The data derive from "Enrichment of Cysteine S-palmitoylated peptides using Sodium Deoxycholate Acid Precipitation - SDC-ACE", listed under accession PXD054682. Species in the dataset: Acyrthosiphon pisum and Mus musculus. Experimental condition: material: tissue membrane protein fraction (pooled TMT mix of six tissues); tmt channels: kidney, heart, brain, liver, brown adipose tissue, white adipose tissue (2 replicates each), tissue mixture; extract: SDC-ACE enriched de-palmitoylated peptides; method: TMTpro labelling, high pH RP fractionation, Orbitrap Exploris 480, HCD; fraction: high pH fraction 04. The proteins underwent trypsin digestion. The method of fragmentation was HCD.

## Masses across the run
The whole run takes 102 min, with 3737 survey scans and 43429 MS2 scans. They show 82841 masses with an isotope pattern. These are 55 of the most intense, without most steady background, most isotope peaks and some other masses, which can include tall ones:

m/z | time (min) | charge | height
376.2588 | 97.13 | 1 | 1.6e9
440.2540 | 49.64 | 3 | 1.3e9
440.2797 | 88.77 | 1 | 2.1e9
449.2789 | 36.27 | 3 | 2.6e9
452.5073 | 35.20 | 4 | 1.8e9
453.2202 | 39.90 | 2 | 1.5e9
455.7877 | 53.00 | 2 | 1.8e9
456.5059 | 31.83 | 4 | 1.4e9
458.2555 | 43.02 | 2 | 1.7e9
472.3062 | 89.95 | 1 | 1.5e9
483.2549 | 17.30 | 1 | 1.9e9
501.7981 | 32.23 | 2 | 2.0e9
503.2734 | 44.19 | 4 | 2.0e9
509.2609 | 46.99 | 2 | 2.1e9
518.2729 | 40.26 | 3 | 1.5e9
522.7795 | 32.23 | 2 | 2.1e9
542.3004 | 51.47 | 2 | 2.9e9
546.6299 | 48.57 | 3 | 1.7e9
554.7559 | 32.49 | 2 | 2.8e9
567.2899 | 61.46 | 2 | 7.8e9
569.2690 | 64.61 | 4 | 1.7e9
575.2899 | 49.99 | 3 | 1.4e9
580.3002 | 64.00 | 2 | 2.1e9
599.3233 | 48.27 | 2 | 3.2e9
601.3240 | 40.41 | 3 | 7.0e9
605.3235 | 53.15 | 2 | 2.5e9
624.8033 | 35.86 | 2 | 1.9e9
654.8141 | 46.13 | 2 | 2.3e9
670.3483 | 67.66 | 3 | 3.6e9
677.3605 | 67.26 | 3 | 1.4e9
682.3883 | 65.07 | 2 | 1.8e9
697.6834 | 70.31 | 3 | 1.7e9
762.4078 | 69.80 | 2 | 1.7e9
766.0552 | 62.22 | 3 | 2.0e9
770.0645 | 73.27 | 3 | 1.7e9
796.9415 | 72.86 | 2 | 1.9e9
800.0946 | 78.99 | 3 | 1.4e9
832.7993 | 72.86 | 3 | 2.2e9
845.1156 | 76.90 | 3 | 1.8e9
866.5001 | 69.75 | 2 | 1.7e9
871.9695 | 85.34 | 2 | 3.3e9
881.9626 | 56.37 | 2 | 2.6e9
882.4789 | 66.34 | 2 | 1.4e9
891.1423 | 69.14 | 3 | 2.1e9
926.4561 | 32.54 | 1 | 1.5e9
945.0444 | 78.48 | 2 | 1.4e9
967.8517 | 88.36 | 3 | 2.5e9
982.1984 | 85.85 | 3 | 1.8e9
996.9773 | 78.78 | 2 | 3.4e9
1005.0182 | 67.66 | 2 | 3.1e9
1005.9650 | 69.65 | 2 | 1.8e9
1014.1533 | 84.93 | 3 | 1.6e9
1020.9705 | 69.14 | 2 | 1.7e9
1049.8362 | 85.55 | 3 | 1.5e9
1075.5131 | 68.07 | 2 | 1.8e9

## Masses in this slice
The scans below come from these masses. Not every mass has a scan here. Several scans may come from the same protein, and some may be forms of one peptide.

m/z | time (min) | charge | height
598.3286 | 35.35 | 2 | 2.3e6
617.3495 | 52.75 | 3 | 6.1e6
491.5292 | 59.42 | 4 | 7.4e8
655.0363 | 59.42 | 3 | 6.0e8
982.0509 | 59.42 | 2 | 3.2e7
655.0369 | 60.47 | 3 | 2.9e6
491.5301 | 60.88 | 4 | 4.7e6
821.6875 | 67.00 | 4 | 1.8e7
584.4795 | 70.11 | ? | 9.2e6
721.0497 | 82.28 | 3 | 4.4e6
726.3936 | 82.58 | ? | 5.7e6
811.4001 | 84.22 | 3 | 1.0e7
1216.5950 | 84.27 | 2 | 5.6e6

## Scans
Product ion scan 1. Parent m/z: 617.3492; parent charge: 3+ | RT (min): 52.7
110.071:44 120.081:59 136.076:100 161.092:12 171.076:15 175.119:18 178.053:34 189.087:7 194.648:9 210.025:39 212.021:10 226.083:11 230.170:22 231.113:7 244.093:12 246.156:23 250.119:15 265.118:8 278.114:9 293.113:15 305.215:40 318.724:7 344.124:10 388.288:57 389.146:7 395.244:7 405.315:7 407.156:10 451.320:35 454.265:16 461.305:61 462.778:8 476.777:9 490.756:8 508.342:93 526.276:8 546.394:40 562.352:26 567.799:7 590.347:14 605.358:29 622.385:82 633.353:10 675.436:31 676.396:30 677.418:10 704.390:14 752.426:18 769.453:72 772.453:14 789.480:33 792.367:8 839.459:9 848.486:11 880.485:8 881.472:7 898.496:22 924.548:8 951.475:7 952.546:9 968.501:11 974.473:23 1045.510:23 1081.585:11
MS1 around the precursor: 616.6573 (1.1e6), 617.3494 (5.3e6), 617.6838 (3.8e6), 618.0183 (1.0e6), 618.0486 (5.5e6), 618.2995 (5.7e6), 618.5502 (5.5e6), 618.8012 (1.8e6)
Explained peaks: y1 +K[+304.2071] at 451.320; y2 +G at 508.342; y3 +N at 622.385; y4 +F at 769.453; y5 +E at 898.496; b2 +IK[+304.2071] at 546.394; b3 +E at 675.436; b4 +N at 789.480; b4++ at 395.244; b5 +Y at 952.546; b5++ at 476.777; b6 +E at 1081.585; y3-NH3 at 605.358; y4-NH3 at 752.426; y5-H2O at 880.485; y5-NH3 at 881.472; b4-NH3 at 772.453; a5 at 924.548; int(EN-H2O) at 226.083; int(EN) at 244.093; int(NY-CO) at 250.119; int(YE-CO) at 265.118; int(NY) at 278.114; int(YE) at 293.113; int(ENY-H2O) at 389.146; int(ENY) at 407.156; int(K[+304.2071]E) at 562.352; int(K[+304.2071]EN) at 676.396; int(K[+304.2071]ENY) at 839.459; F immonium at 120.081; Y immonium at 136.076; intact tag at 305.215
Top hit: IK[+304.2071]ENYEFNGK[+304.2071]
Est. probability: 99%
From: Long-chain fatty acid transport protein 2 (Slc27a2, O35488)

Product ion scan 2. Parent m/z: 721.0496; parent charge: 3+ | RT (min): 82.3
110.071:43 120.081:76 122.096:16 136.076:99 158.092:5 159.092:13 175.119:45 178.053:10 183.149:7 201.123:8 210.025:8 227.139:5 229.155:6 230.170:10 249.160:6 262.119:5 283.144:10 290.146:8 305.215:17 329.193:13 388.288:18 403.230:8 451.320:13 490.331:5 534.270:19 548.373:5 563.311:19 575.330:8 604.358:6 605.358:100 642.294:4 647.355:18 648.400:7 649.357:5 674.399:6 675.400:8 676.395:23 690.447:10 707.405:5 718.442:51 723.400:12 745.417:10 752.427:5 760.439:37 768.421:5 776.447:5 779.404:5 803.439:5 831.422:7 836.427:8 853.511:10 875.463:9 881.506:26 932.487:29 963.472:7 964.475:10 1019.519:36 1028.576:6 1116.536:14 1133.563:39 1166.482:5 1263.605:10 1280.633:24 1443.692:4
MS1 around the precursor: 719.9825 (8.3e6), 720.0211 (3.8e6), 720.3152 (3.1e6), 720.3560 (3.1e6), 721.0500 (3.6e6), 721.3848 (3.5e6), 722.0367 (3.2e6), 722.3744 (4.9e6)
Explained peaks: y1 +R at 175.119; y2 +D at 290.146; y3 +I at 403.230; y4 +M at 534.270; y5 +L at 647.355; y6 +L at 760.439; y7 +D at 875.463; y8 +G at 932.487; y9 +S at 1019.519; y10 +N at 1133.563; y11 +F at 1280.633; y12 +Y at 1443.692; b2 +K[+304.2071]G at 490.331; b3 +D at 605.358; b4 +I at 718.442; b5 +Y at 881.506; b6 +F at 1028.576; y1-NH3 at 158.092; y10-NH3 at 1116.536; y11-NH3 at 1263.605; a4 at 690.447; a5 at 853.511; int(FN) at 262.119; F immonium at 120.081; Y immonium at 136.076; intact tag at 305.215
Top hit: K[+304.2071]GDIYFNSGDLLMIDR
Est. probability: 60%
Next best: [+304.2071]-KGDIYFNSGDLLMIDR (confidence 40%)
From: Long-chain fatty acid transport protein 2 (Slc27a2, O35488)

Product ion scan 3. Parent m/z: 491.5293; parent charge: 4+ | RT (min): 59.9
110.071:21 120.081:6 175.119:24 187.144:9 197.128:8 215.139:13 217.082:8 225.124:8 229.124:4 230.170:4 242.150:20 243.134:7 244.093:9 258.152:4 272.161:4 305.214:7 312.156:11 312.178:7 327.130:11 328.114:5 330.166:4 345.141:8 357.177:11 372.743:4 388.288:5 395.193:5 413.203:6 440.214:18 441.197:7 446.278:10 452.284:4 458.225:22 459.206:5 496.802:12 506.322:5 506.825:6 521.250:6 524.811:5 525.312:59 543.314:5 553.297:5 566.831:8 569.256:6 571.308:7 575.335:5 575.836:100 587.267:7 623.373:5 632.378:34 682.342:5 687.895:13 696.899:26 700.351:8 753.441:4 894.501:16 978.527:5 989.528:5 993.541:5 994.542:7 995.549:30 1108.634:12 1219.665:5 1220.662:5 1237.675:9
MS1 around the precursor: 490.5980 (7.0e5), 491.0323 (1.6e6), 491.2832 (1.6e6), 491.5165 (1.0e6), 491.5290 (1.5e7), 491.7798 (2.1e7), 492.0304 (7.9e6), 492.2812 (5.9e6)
Explained peaks: y1 +R at 175.119; y2 +H at 312.178; y3++ +K[+304.2071] at 372.743; y4++ +F at 446.278; y5++ +T at 496.802; y6++ +G at 525.312; y7++ +T at 575.836; y8++ +I at 632.378; y9++ +E at 696.899; y10++ +I at 753.441; b2 +IQ at 242.150; b3 +D at 357.177; b4 +T at 458.225; b5 +I at 571.308; b6 +E at 700.351; y7-H2O++ at 566.831; y8-H2O++ at 623.373; y9-H2O++ at 687.895; b2-NH3 at 225.124; b4-H2O at 440.214; b4-NH3 at 441.197; b5-H2O at 553.297; b6-H2O at 682.342; a5 at 543.314; int(TI-CO) at 187.144; int(TI-H2O) at 197.128; int(TI) at 215.139; int(DT) at 217.082; int(IE) at 243.134; int(QD) at 244.093; int(ITG) at 272.161; int(DTI-H2O) at 312.156; int(QDT-H2O) at 327.130; int(DTI) at 330.166; int(QDT) at 345.141; int(DTIE) at 459.206; H immonium at 110.071; F immonium at 120.081; intact tag at 305.214
Top hit: IQDTIEITGTFK[+304.2071]HR
Est. probability: 99%
From: Long-chain fatty acid transport protein 2 (Slc27a2, O35488)

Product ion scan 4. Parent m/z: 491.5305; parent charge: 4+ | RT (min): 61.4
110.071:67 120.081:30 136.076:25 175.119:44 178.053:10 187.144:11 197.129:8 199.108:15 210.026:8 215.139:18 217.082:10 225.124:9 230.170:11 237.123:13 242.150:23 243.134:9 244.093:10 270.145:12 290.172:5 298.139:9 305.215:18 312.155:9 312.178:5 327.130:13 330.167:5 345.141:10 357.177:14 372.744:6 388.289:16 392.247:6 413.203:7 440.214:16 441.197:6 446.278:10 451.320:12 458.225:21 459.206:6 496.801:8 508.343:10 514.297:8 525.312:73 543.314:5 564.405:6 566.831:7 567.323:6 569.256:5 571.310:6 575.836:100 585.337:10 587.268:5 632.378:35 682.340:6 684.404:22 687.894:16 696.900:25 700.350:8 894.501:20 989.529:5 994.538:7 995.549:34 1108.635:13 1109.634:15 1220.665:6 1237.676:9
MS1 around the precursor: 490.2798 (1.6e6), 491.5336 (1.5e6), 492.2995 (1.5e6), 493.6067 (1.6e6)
The same precursor as scan 3. The peaks in common include that scan's y2, y3++, y4++, y5++, y6++, y7++, y8++ and y9++.
Explained peaks: y1 +R at 175.119; y2 +H at 312.178; y3++ +K[+304.2071] at 372.744; y4++ +F at 446.278; y5++ +T at 496.801; y6++ +G at 525.312; y7++ +T at 575.836; y8++ +I at 632.378; y9++ +E at 696.900; b2 +IQ at 242.150; b3 +D at 357.177; b4 +T at 458.225; b5 +I at 571.310; b6 +E at 700.350; y7-H2O++ at 566.831; y7-NH3++ at 567.323; y9-H2O++ at 687.894; b2-NH3 at 225.124; b4-H2O at 440.214; b4-NH3 at 441.197; b6-H2O at 682.340; a5 at 543.314; int(TI-CO) at 187.144; int(TI-H2O) at 197.129; int(TI) at 215.139; int(DT) at 217.082; int(IE) at 243.134; int(QD) at 244.093; int(DTI-H2O) at 312.155; int(QDT-H2O) at 327.130; int(DTI) at 330.167; int(QDT) at 345.141; int(DTIE) at 459.206; H immonium at 110.071; F immonium at 120.081; intact tag at 305.215
Top hit: IQDTIEITGTFK[+304.2071]HR
Est. probability: 99%
From: Long-chain fatty acid transport protein 2 (Slc27a2, O35488)

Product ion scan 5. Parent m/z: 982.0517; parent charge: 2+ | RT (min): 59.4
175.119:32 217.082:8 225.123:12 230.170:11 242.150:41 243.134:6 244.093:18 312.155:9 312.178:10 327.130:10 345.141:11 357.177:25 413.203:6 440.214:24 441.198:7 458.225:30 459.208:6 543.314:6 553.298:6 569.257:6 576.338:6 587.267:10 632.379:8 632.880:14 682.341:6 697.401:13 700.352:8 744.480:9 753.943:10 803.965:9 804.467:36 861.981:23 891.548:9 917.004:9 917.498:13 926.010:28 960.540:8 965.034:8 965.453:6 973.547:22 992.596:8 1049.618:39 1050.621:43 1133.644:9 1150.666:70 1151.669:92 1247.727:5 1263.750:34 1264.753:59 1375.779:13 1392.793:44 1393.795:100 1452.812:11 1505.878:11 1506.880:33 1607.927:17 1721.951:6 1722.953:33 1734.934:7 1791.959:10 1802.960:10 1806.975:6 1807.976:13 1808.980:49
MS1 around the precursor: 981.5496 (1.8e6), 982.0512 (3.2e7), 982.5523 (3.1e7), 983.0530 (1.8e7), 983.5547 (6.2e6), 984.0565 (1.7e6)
The same neutral mass as scan 3, in a different charge state and at about the same time. Shared peaks include that scan's b2, b3, b4, b6, y1, y2 and y8++.
Explained peaks: y1 +R at 175.119; y2 +H at 312.178; y3 +K[+304.2071] at 744.480; y4 +F at 891.548; y5 +T at 992.596; y6 +G at 1049.618; y7 +T at 1150.666; y8 +I at 1263.750; y8++ at 632.379; y9 +E at 1392.793; y10 +I at 1505.878; y11++ +T at 803.965; y12 +D at 1721.951; b2 +IQ at 242.150; b3 +D at 357.177; b4 +T at 458.225; b6 +IE at 700.352; y7-NH3 at 1133.644; y13-NH3++ at 917.004; b2-NH3 at 225.123; b4-H2O at 440.214; b4-NH3 at 441.198; b5-H2O at 553.298; b6-H2O at 682.341; int(QDT-H2O) at 327.130; int(QDT) at 345.141; int(DTIE) at 459.208; y13-NH3++ iso1 at 917.498; y6 iso1 at 1050.621; y7 iso1 at 1151.669
Top hit: IQDTIEITGTFK[+304.2071]HR
Est. probability: 99%
From: Long-chain fatty acid transport protein 2 (Slc27a2, O35488)

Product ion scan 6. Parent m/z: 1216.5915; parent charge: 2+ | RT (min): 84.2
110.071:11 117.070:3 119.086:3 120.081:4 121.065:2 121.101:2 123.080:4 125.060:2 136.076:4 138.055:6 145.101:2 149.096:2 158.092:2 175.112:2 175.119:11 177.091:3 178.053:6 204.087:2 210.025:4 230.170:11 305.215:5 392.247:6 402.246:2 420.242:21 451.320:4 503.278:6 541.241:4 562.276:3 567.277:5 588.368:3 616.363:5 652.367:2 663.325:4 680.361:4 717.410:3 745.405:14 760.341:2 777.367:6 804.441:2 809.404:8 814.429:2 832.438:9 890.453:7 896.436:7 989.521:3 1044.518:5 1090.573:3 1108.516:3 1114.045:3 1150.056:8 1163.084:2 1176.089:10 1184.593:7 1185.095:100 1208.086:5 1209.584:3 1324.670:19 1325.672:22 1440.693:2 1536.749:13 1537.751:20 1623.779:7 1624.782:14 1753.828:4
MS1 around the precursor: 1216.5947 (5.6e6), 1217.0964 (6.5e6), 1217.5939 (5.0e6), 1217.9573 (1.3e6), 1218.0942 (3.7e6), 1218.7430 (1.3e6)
Explained peaks: y1 +R at 175.119; y3 +LN at 402.246; y4 +C[+57.0215] at 562.276; y5 +T at 663.325; y6 +N at 777.367; y7 +L at 890.453; y8 +V at 989.521; y9 +T at 1090.573; y11 +FS at 1324.670; y13 +PD at 1536.749; y14 +S at 1623.779; b1 +[+304.2071]-D at 420.242; b2 +M[+15.9949] at 567.277; b3 +L at 680.361; b4 +E at 809.404; b5 +S at 896.436; b7 +PD at 1108.516; y1-NH3 at 158.092; y6-NH3 at 760.341; b2-CH4SO at 503.278; b3-CH4SO at 616.363; b4-CH4SO at 745.405; b5-CH4SO at 832.438; b7-CH4SO at 1044.518; a1 at 392.247; a3 at 652.367; precursor-CH4SO++ at 1184.593; precursor-NH3++ at 1208.086; F immonium at 120.081; intact tag at 305.215; y11 iso1 at 1325.672; y13 iso1 at 1537.751
Top hit: [+304.2071]-DM[+15.9949]LESPDFSTVLNTC[+57.0215]LNR
Est. probability: 99%
From: Peroxisomal biogenesis factor 3 (Pex3, Q9QXY9)

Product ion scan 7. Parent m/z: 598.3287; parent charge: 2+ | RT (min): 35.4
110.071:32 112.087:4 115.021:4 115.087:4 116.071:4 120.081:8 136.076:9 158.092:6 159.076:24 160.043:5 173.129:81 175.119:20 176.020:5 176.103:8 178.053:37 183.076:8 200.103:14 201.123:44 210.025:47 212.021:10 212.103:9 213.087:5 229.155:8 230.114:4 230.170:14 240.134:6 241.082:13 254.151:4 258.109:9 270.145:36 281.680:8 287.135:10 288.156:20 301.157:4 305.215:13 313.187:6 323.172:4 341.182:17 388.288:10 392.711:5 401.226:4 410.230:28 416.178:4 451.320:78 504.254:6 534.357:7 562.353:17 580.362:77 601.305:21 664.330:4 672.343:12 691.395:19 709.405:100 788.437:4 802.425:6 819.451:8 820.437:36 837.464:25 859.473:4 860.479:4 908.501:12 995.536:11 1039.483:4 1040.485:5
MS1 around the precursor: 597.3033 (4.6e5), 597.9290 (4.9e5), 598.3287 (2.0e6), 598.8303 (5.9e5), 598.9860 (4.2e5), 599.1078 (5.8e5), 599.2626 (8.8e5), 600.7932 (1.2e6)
Explained peaks: y1 +K[+304.2071] at 451.320; y2 +E at 580.362; y3 +E at 709.405; y4 +Q at 837.464; y5 +A at 908.501; y6 +S at 995.536; b2 +SL at 201.123; b3 +S at 288.156; y2-H2O at 562.353; y3-H2O at 691.395; y4-H2O at 819.451; y4-NH3 at 820.437; y4-H2O++ at 410.230; b3-H2O at 270.145; b4-H2O at 341.182; a2 at 173.129; int(SA) at 159.076; int(AQ) at 200.103; int(QE-CO) at 230.114; int(QE) at 258.109; int(SAQ) at 287.135; int(SAQE) at 416.178; intact tag at 305.215
Top hit: SLSAQEEK[+304.2071]
Est. probability: 99%
From: Spectrin alpha chain, non-erythrocytic 1 (Sptan1, P16546)

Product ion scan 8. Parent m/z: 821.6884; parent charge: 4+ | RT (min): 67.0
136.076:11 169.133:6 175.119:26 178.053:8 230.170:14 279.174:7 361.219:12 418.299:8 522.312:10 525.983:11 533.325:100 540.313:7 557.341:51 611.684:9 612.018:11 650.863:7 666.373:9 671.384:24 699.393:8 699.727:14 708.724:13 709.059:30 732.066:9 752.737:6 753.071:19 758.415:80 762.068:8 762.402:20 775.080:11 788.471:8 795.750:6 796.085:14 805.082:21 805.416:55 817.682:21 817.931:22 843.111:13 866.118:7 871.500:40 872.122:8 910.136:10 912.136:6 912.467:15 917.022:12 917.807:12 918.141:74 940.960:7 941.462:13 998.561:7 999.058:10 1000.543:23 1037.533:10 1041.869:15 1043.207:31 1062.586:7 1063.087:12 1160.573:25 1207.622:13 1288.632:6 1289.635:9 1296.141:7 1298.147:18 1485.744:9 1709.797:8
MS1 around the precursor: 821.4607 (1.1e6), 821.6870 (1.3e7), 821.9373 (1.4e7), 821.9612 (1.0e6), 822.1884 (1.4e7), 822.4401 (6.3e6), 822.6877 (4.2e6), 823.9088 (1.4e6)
Explained peaks: y1 +R at 175.119; y3 +SV at 361.219; y5 +PV at 557.341; y5++ at 279.174; y6 +N at 671.384; y7 +S at 758.415; y8 +I at 871.500; y9 +E at 1000.543; y10 +C[+57.0215] at 1160.573; y11 +Q at 1288.632; y21+++ at 917.807; b1 +[+304.2071]-I at 418.299; b2 +D at 533.325; b8++ at 788.471; b8+++ at 525.983; b11++ +AGE at 917.022; b11+++ at 611.684; b12++ +Y at 998.561; b13++ +Q at 1062.586; b13+++ at 708.724; b14+++ +C[+57.0215] at 762.068; b15+++ +E at 805.082; y5-NH3 at 540.313; Y immonium at 136.076; b11+++ iso1 at 612.018; b13+++ iso1 at 709.059; b14+++ iso1 at 762.402; b15+++ iso1 at 805.416; b12++ iso1 at 999.058; b13++ iso1 at 1063.087; y11 iso1 at 1289.635
Top hit: [+304.2071]-IDPIK[+304.2071]REDAGEYQC[+57.0215]EISNPVSVR
Est. probability: 99%
From: Cell adhesion molecule CEACAM1 (Ceacam1, P31809)

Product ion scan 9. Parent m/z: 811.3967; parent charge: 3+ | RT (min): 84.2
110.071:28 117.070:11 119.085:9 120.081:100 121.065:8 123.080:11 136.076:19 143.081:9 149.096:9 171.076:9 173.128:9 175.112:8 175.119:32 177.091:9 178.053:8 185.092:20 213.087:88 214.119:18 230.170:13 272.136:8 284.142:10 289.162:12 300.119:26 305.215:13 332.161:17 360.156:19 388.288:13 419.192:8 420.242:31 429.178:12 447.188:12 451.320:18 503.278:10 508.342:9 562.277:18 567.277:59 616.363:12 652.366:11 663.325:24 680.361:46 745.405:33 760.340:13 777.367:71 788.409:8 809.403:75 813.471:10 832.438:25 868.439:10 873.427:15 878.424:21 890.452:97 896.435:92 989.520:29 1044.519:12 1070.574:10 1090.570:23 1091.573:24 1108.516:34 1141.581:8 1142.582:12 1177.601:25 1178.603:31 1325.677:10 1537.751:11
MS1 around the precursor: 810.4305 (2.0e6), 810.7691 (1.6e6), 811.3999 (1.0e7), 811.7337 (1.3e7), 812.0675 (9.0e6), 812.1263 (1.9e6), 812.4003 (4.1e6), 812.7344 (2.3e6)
Same neutral mass as scan 6, in a different charge state and at about the same time. The peaks in common include scan 6's b7, y1, y4, y5, y6, y7, y8 and y9.
Explained peaks: y1 +R at 175.119; y2 +N at 289.162; y4 +C[+57.0215]L at 562.277; y5 +T at 663.325; y6 +N at 777.367; y7 +L at 890.452; y8 +V at 989.520; y9 +T at 1090.570; y10 +S at 1177.601; b1 +[+304.2071]-D at 420.242; b2 +M[+15.9949] at 567.277; b3 +L at 680.361; b4 +E at 809.403; b5 +S at 896.435; b7 +PD at 1108.516; y2-NH3 at 272.136; y6-NH3 at 760.340; y7-NH3 at 873.427; b2-CH4SO at 503.278; b3-CH4SO at 616.363; b4-CH4SO at 745.405; b5-CH4SO at 832.438; b5-H2O at 878.424; b7-CH4SO at 1044.519; a3 at 652.366; a5 at 868.439; int(SP) at 185.092; int(PD) at 213.087; int(SPD) at 300.119; int(PDF) at 360.156; int(SPDF) at 447.188; F immonium at 120.081; intact tag at 305.215; y9 iso1 at 1091.573; y10 iso1 at 1178.603
Top hit: [+304.2071]-DM[+15.9949]LESPDFSTVLNTC[+57.0215]LNR
Est. probability: 99%
From: Peroxisomal biogenesis factor 3 (Pex3, Q9QXY9)

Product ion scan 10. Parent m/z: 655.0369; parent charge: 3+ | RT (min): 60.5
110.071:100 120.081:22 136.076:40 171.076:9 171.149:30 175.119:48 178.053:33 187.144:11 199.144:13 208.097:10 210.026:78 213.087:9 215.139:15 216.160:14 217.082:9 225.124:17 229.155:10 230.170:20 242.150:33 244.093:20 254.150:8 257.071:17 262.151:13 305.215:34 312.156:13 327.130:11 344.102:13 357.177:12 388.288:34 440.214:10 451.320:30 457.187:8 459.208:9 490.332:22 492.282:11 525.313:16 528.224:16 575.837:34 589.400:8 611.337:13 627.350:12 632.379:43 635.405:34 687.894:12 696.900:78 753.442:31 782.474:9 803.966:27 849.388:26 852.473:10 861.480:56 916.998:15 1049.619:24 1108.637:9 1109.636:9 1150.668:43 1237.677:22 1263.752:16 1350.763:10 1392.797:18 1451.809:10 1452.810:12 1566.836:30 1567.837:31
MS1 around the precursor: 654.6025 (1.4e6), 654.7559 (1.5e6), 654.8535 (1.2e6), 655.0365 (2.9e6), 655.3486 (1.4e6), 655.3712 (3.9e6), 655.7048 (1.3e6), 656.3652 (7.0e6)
Same neutral mass as scan 5, in a different charge state. Shared peaks include scan 5's b3, y1, y6, y7, y8, y8++, y9 and y11++.
Explained peaks: y1 +R at 175.119; y6 at 1049.619; y6++ at 525.313; y7 +T at 1150.668; y7++ at 575.837; y8 +I at 1263.752; y8++ at 632.379; y9 +E at 1392.797; y9++ at 696.900; y10++ +I at 753.442; y11++ +T at 803.966; y12++ +D at 861.480; b2 +IQ at 242.150; b3 +D at 357.177; y9-H2O++ at 687.894; y12-H2O++ at 852.473; y13-NH3++ at 916.998; b2-NH3 at 225.124; b4-H2O at 440.214; int(TI-CO) at 187.144; int(TI) at 215.139; int(DT) at 217.082; int(QD) at 244.093; int(DTIE) at 459.208; H immonium at 110.071; F immonium at 120.081; intact tag at 305.215
Top hit: IQDTIEITGTFK[+304.2071]HR
Est. probability: 99%
From: Long-chain fatty acid transport protein 2 (Slc27a2, O35488)

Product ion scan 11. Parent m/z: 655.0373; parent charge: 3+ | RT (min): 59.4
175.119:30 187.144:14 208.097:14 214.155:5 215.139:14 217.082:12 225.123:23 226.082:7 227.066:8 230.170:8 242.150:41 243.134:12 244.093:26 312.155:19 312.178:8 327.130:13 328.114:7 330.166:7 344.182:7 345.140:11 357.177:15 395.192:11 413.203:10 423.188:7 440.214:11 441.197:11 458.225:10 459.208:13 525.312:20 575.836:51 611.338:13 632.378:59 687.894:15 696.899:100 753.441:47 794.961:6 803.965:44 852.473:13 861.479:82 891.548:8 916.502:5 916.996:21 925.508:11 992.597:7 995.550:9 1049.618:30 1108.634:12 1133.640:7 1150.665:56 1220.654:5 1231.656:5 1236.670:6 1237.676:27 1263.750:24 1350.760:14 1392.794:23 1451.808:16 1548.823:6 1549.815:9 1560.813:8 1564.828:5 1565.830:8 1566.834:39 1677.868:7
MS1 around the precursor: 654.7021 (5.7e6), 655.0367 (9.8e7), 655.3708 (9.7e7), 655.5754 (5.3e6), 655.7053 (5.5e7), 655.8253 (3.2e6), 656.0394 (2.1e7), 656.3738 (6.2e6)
Same precursor as scan 10. Recurring here: that scan's y7++, y8, y8++, y9, y9++, y10++, y11++ and y12++.
Explained peaks: y1 +R at 175.119; y2 +H at 312.178; y4 +FK[+304.2071] at 891.548; y5 +T at 992.597; y6 +G at 1049.618; y6++ at 525.312; y7 +T at 1150.665; y7++ at 575.836; y8 +I at 1263.750; y8++ at 632.378; y9 +E at 1392.794; y9++ at 696.899; y10++ +I at 753.441; y11++ +T at 803.965; y12++ +D at 861.479; y13++ +Q at 925.508; b2 +IQ at 242.150; b3 +D at 357.177; b4 +T at 458.225; y7-NH3 at 1133.640; y9-H2O++ at 687.894; y11-H2O++ at 794.961; y12-H2O++ at 852.473; y13-H2O++ at 916.502; y13-NH3++ at 916.996; b2-NH3 at 225.123; b4-H2O at 440.214; b4-NH3 at 441.197; a2 at 214.155; int(TI-CO) at 187.144; int(TI) at 215.139; int(DT) at 217.082; int(IE) at 243.134; int(QD) at 244.093; int(DTI-H2O) at 312.155; int(QDT-H2O) at 327.130; int(DTI) at 330.166; int(TIE) at 344.182; int(QDT) at 345.140; int(DTIE) at 459.208
Top hit: IQDTIEITGTFK[+304.2071]HR
Est. probability: 99%
From: Long-chain fatty acid transport protein 2 (Slc27a2, O35488)

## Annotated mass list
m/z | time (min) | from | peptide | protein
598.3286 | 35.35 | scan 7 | SLSAQEEK[+304.2071] | Sptan1
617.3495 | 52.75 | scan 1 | IK[+304.2071]ENYEFNGK[+304.2071] | Slc27a2
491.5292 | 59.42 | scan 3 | IQDTIEITGTFK[+304.2071]HR | Slc27a2
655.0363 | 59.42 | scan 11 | IQDTIEITGTFK[+304.2071]HR | Slc27a2
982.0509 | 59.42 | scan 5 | IQDTIEITGTFK[+304.2071]HR | Slc27a2
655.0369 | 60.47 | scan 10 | IQDTIEITGTFK[+304.2071]HR | Slc27a2
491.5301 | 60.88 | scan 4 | IQDTIEITGTFK[+304.2071]HR | Slc27a2
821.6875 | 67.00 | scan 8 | [+304.2071]-IDPIK[+304.2071]REDAGEYQC[+57.0215]EISNPVSVR | Ceacam1
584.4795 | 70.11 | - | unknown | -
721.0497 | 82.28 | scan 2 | K[+304.2071]GDIYFNSGDLLMIDR (site uncertain) | Slc27a2
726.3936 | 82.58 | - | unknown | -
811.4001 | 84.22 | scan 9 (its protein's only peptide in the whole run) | [+304.2071]-DM[+15.9949]LESPDFSTVLNTC[+57.0215]LNR | Pex3 (rests on one peptide)
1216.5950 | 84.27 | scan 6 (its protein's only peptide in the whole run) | [+304.2071]-DM[+15.9949]LESPDFSTVLNTC[+57.0215]LNR | Pex3 (rests on one peptide)

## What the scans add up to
- Scans 1, 2, 3, 4, 5, 10 and 11: 3 peptides of Long-chain fatty acid transport protein 2 (Slc27a2, O35488). These scans cover residues 456-471, 531-540 and 561-574 of its 620 residues.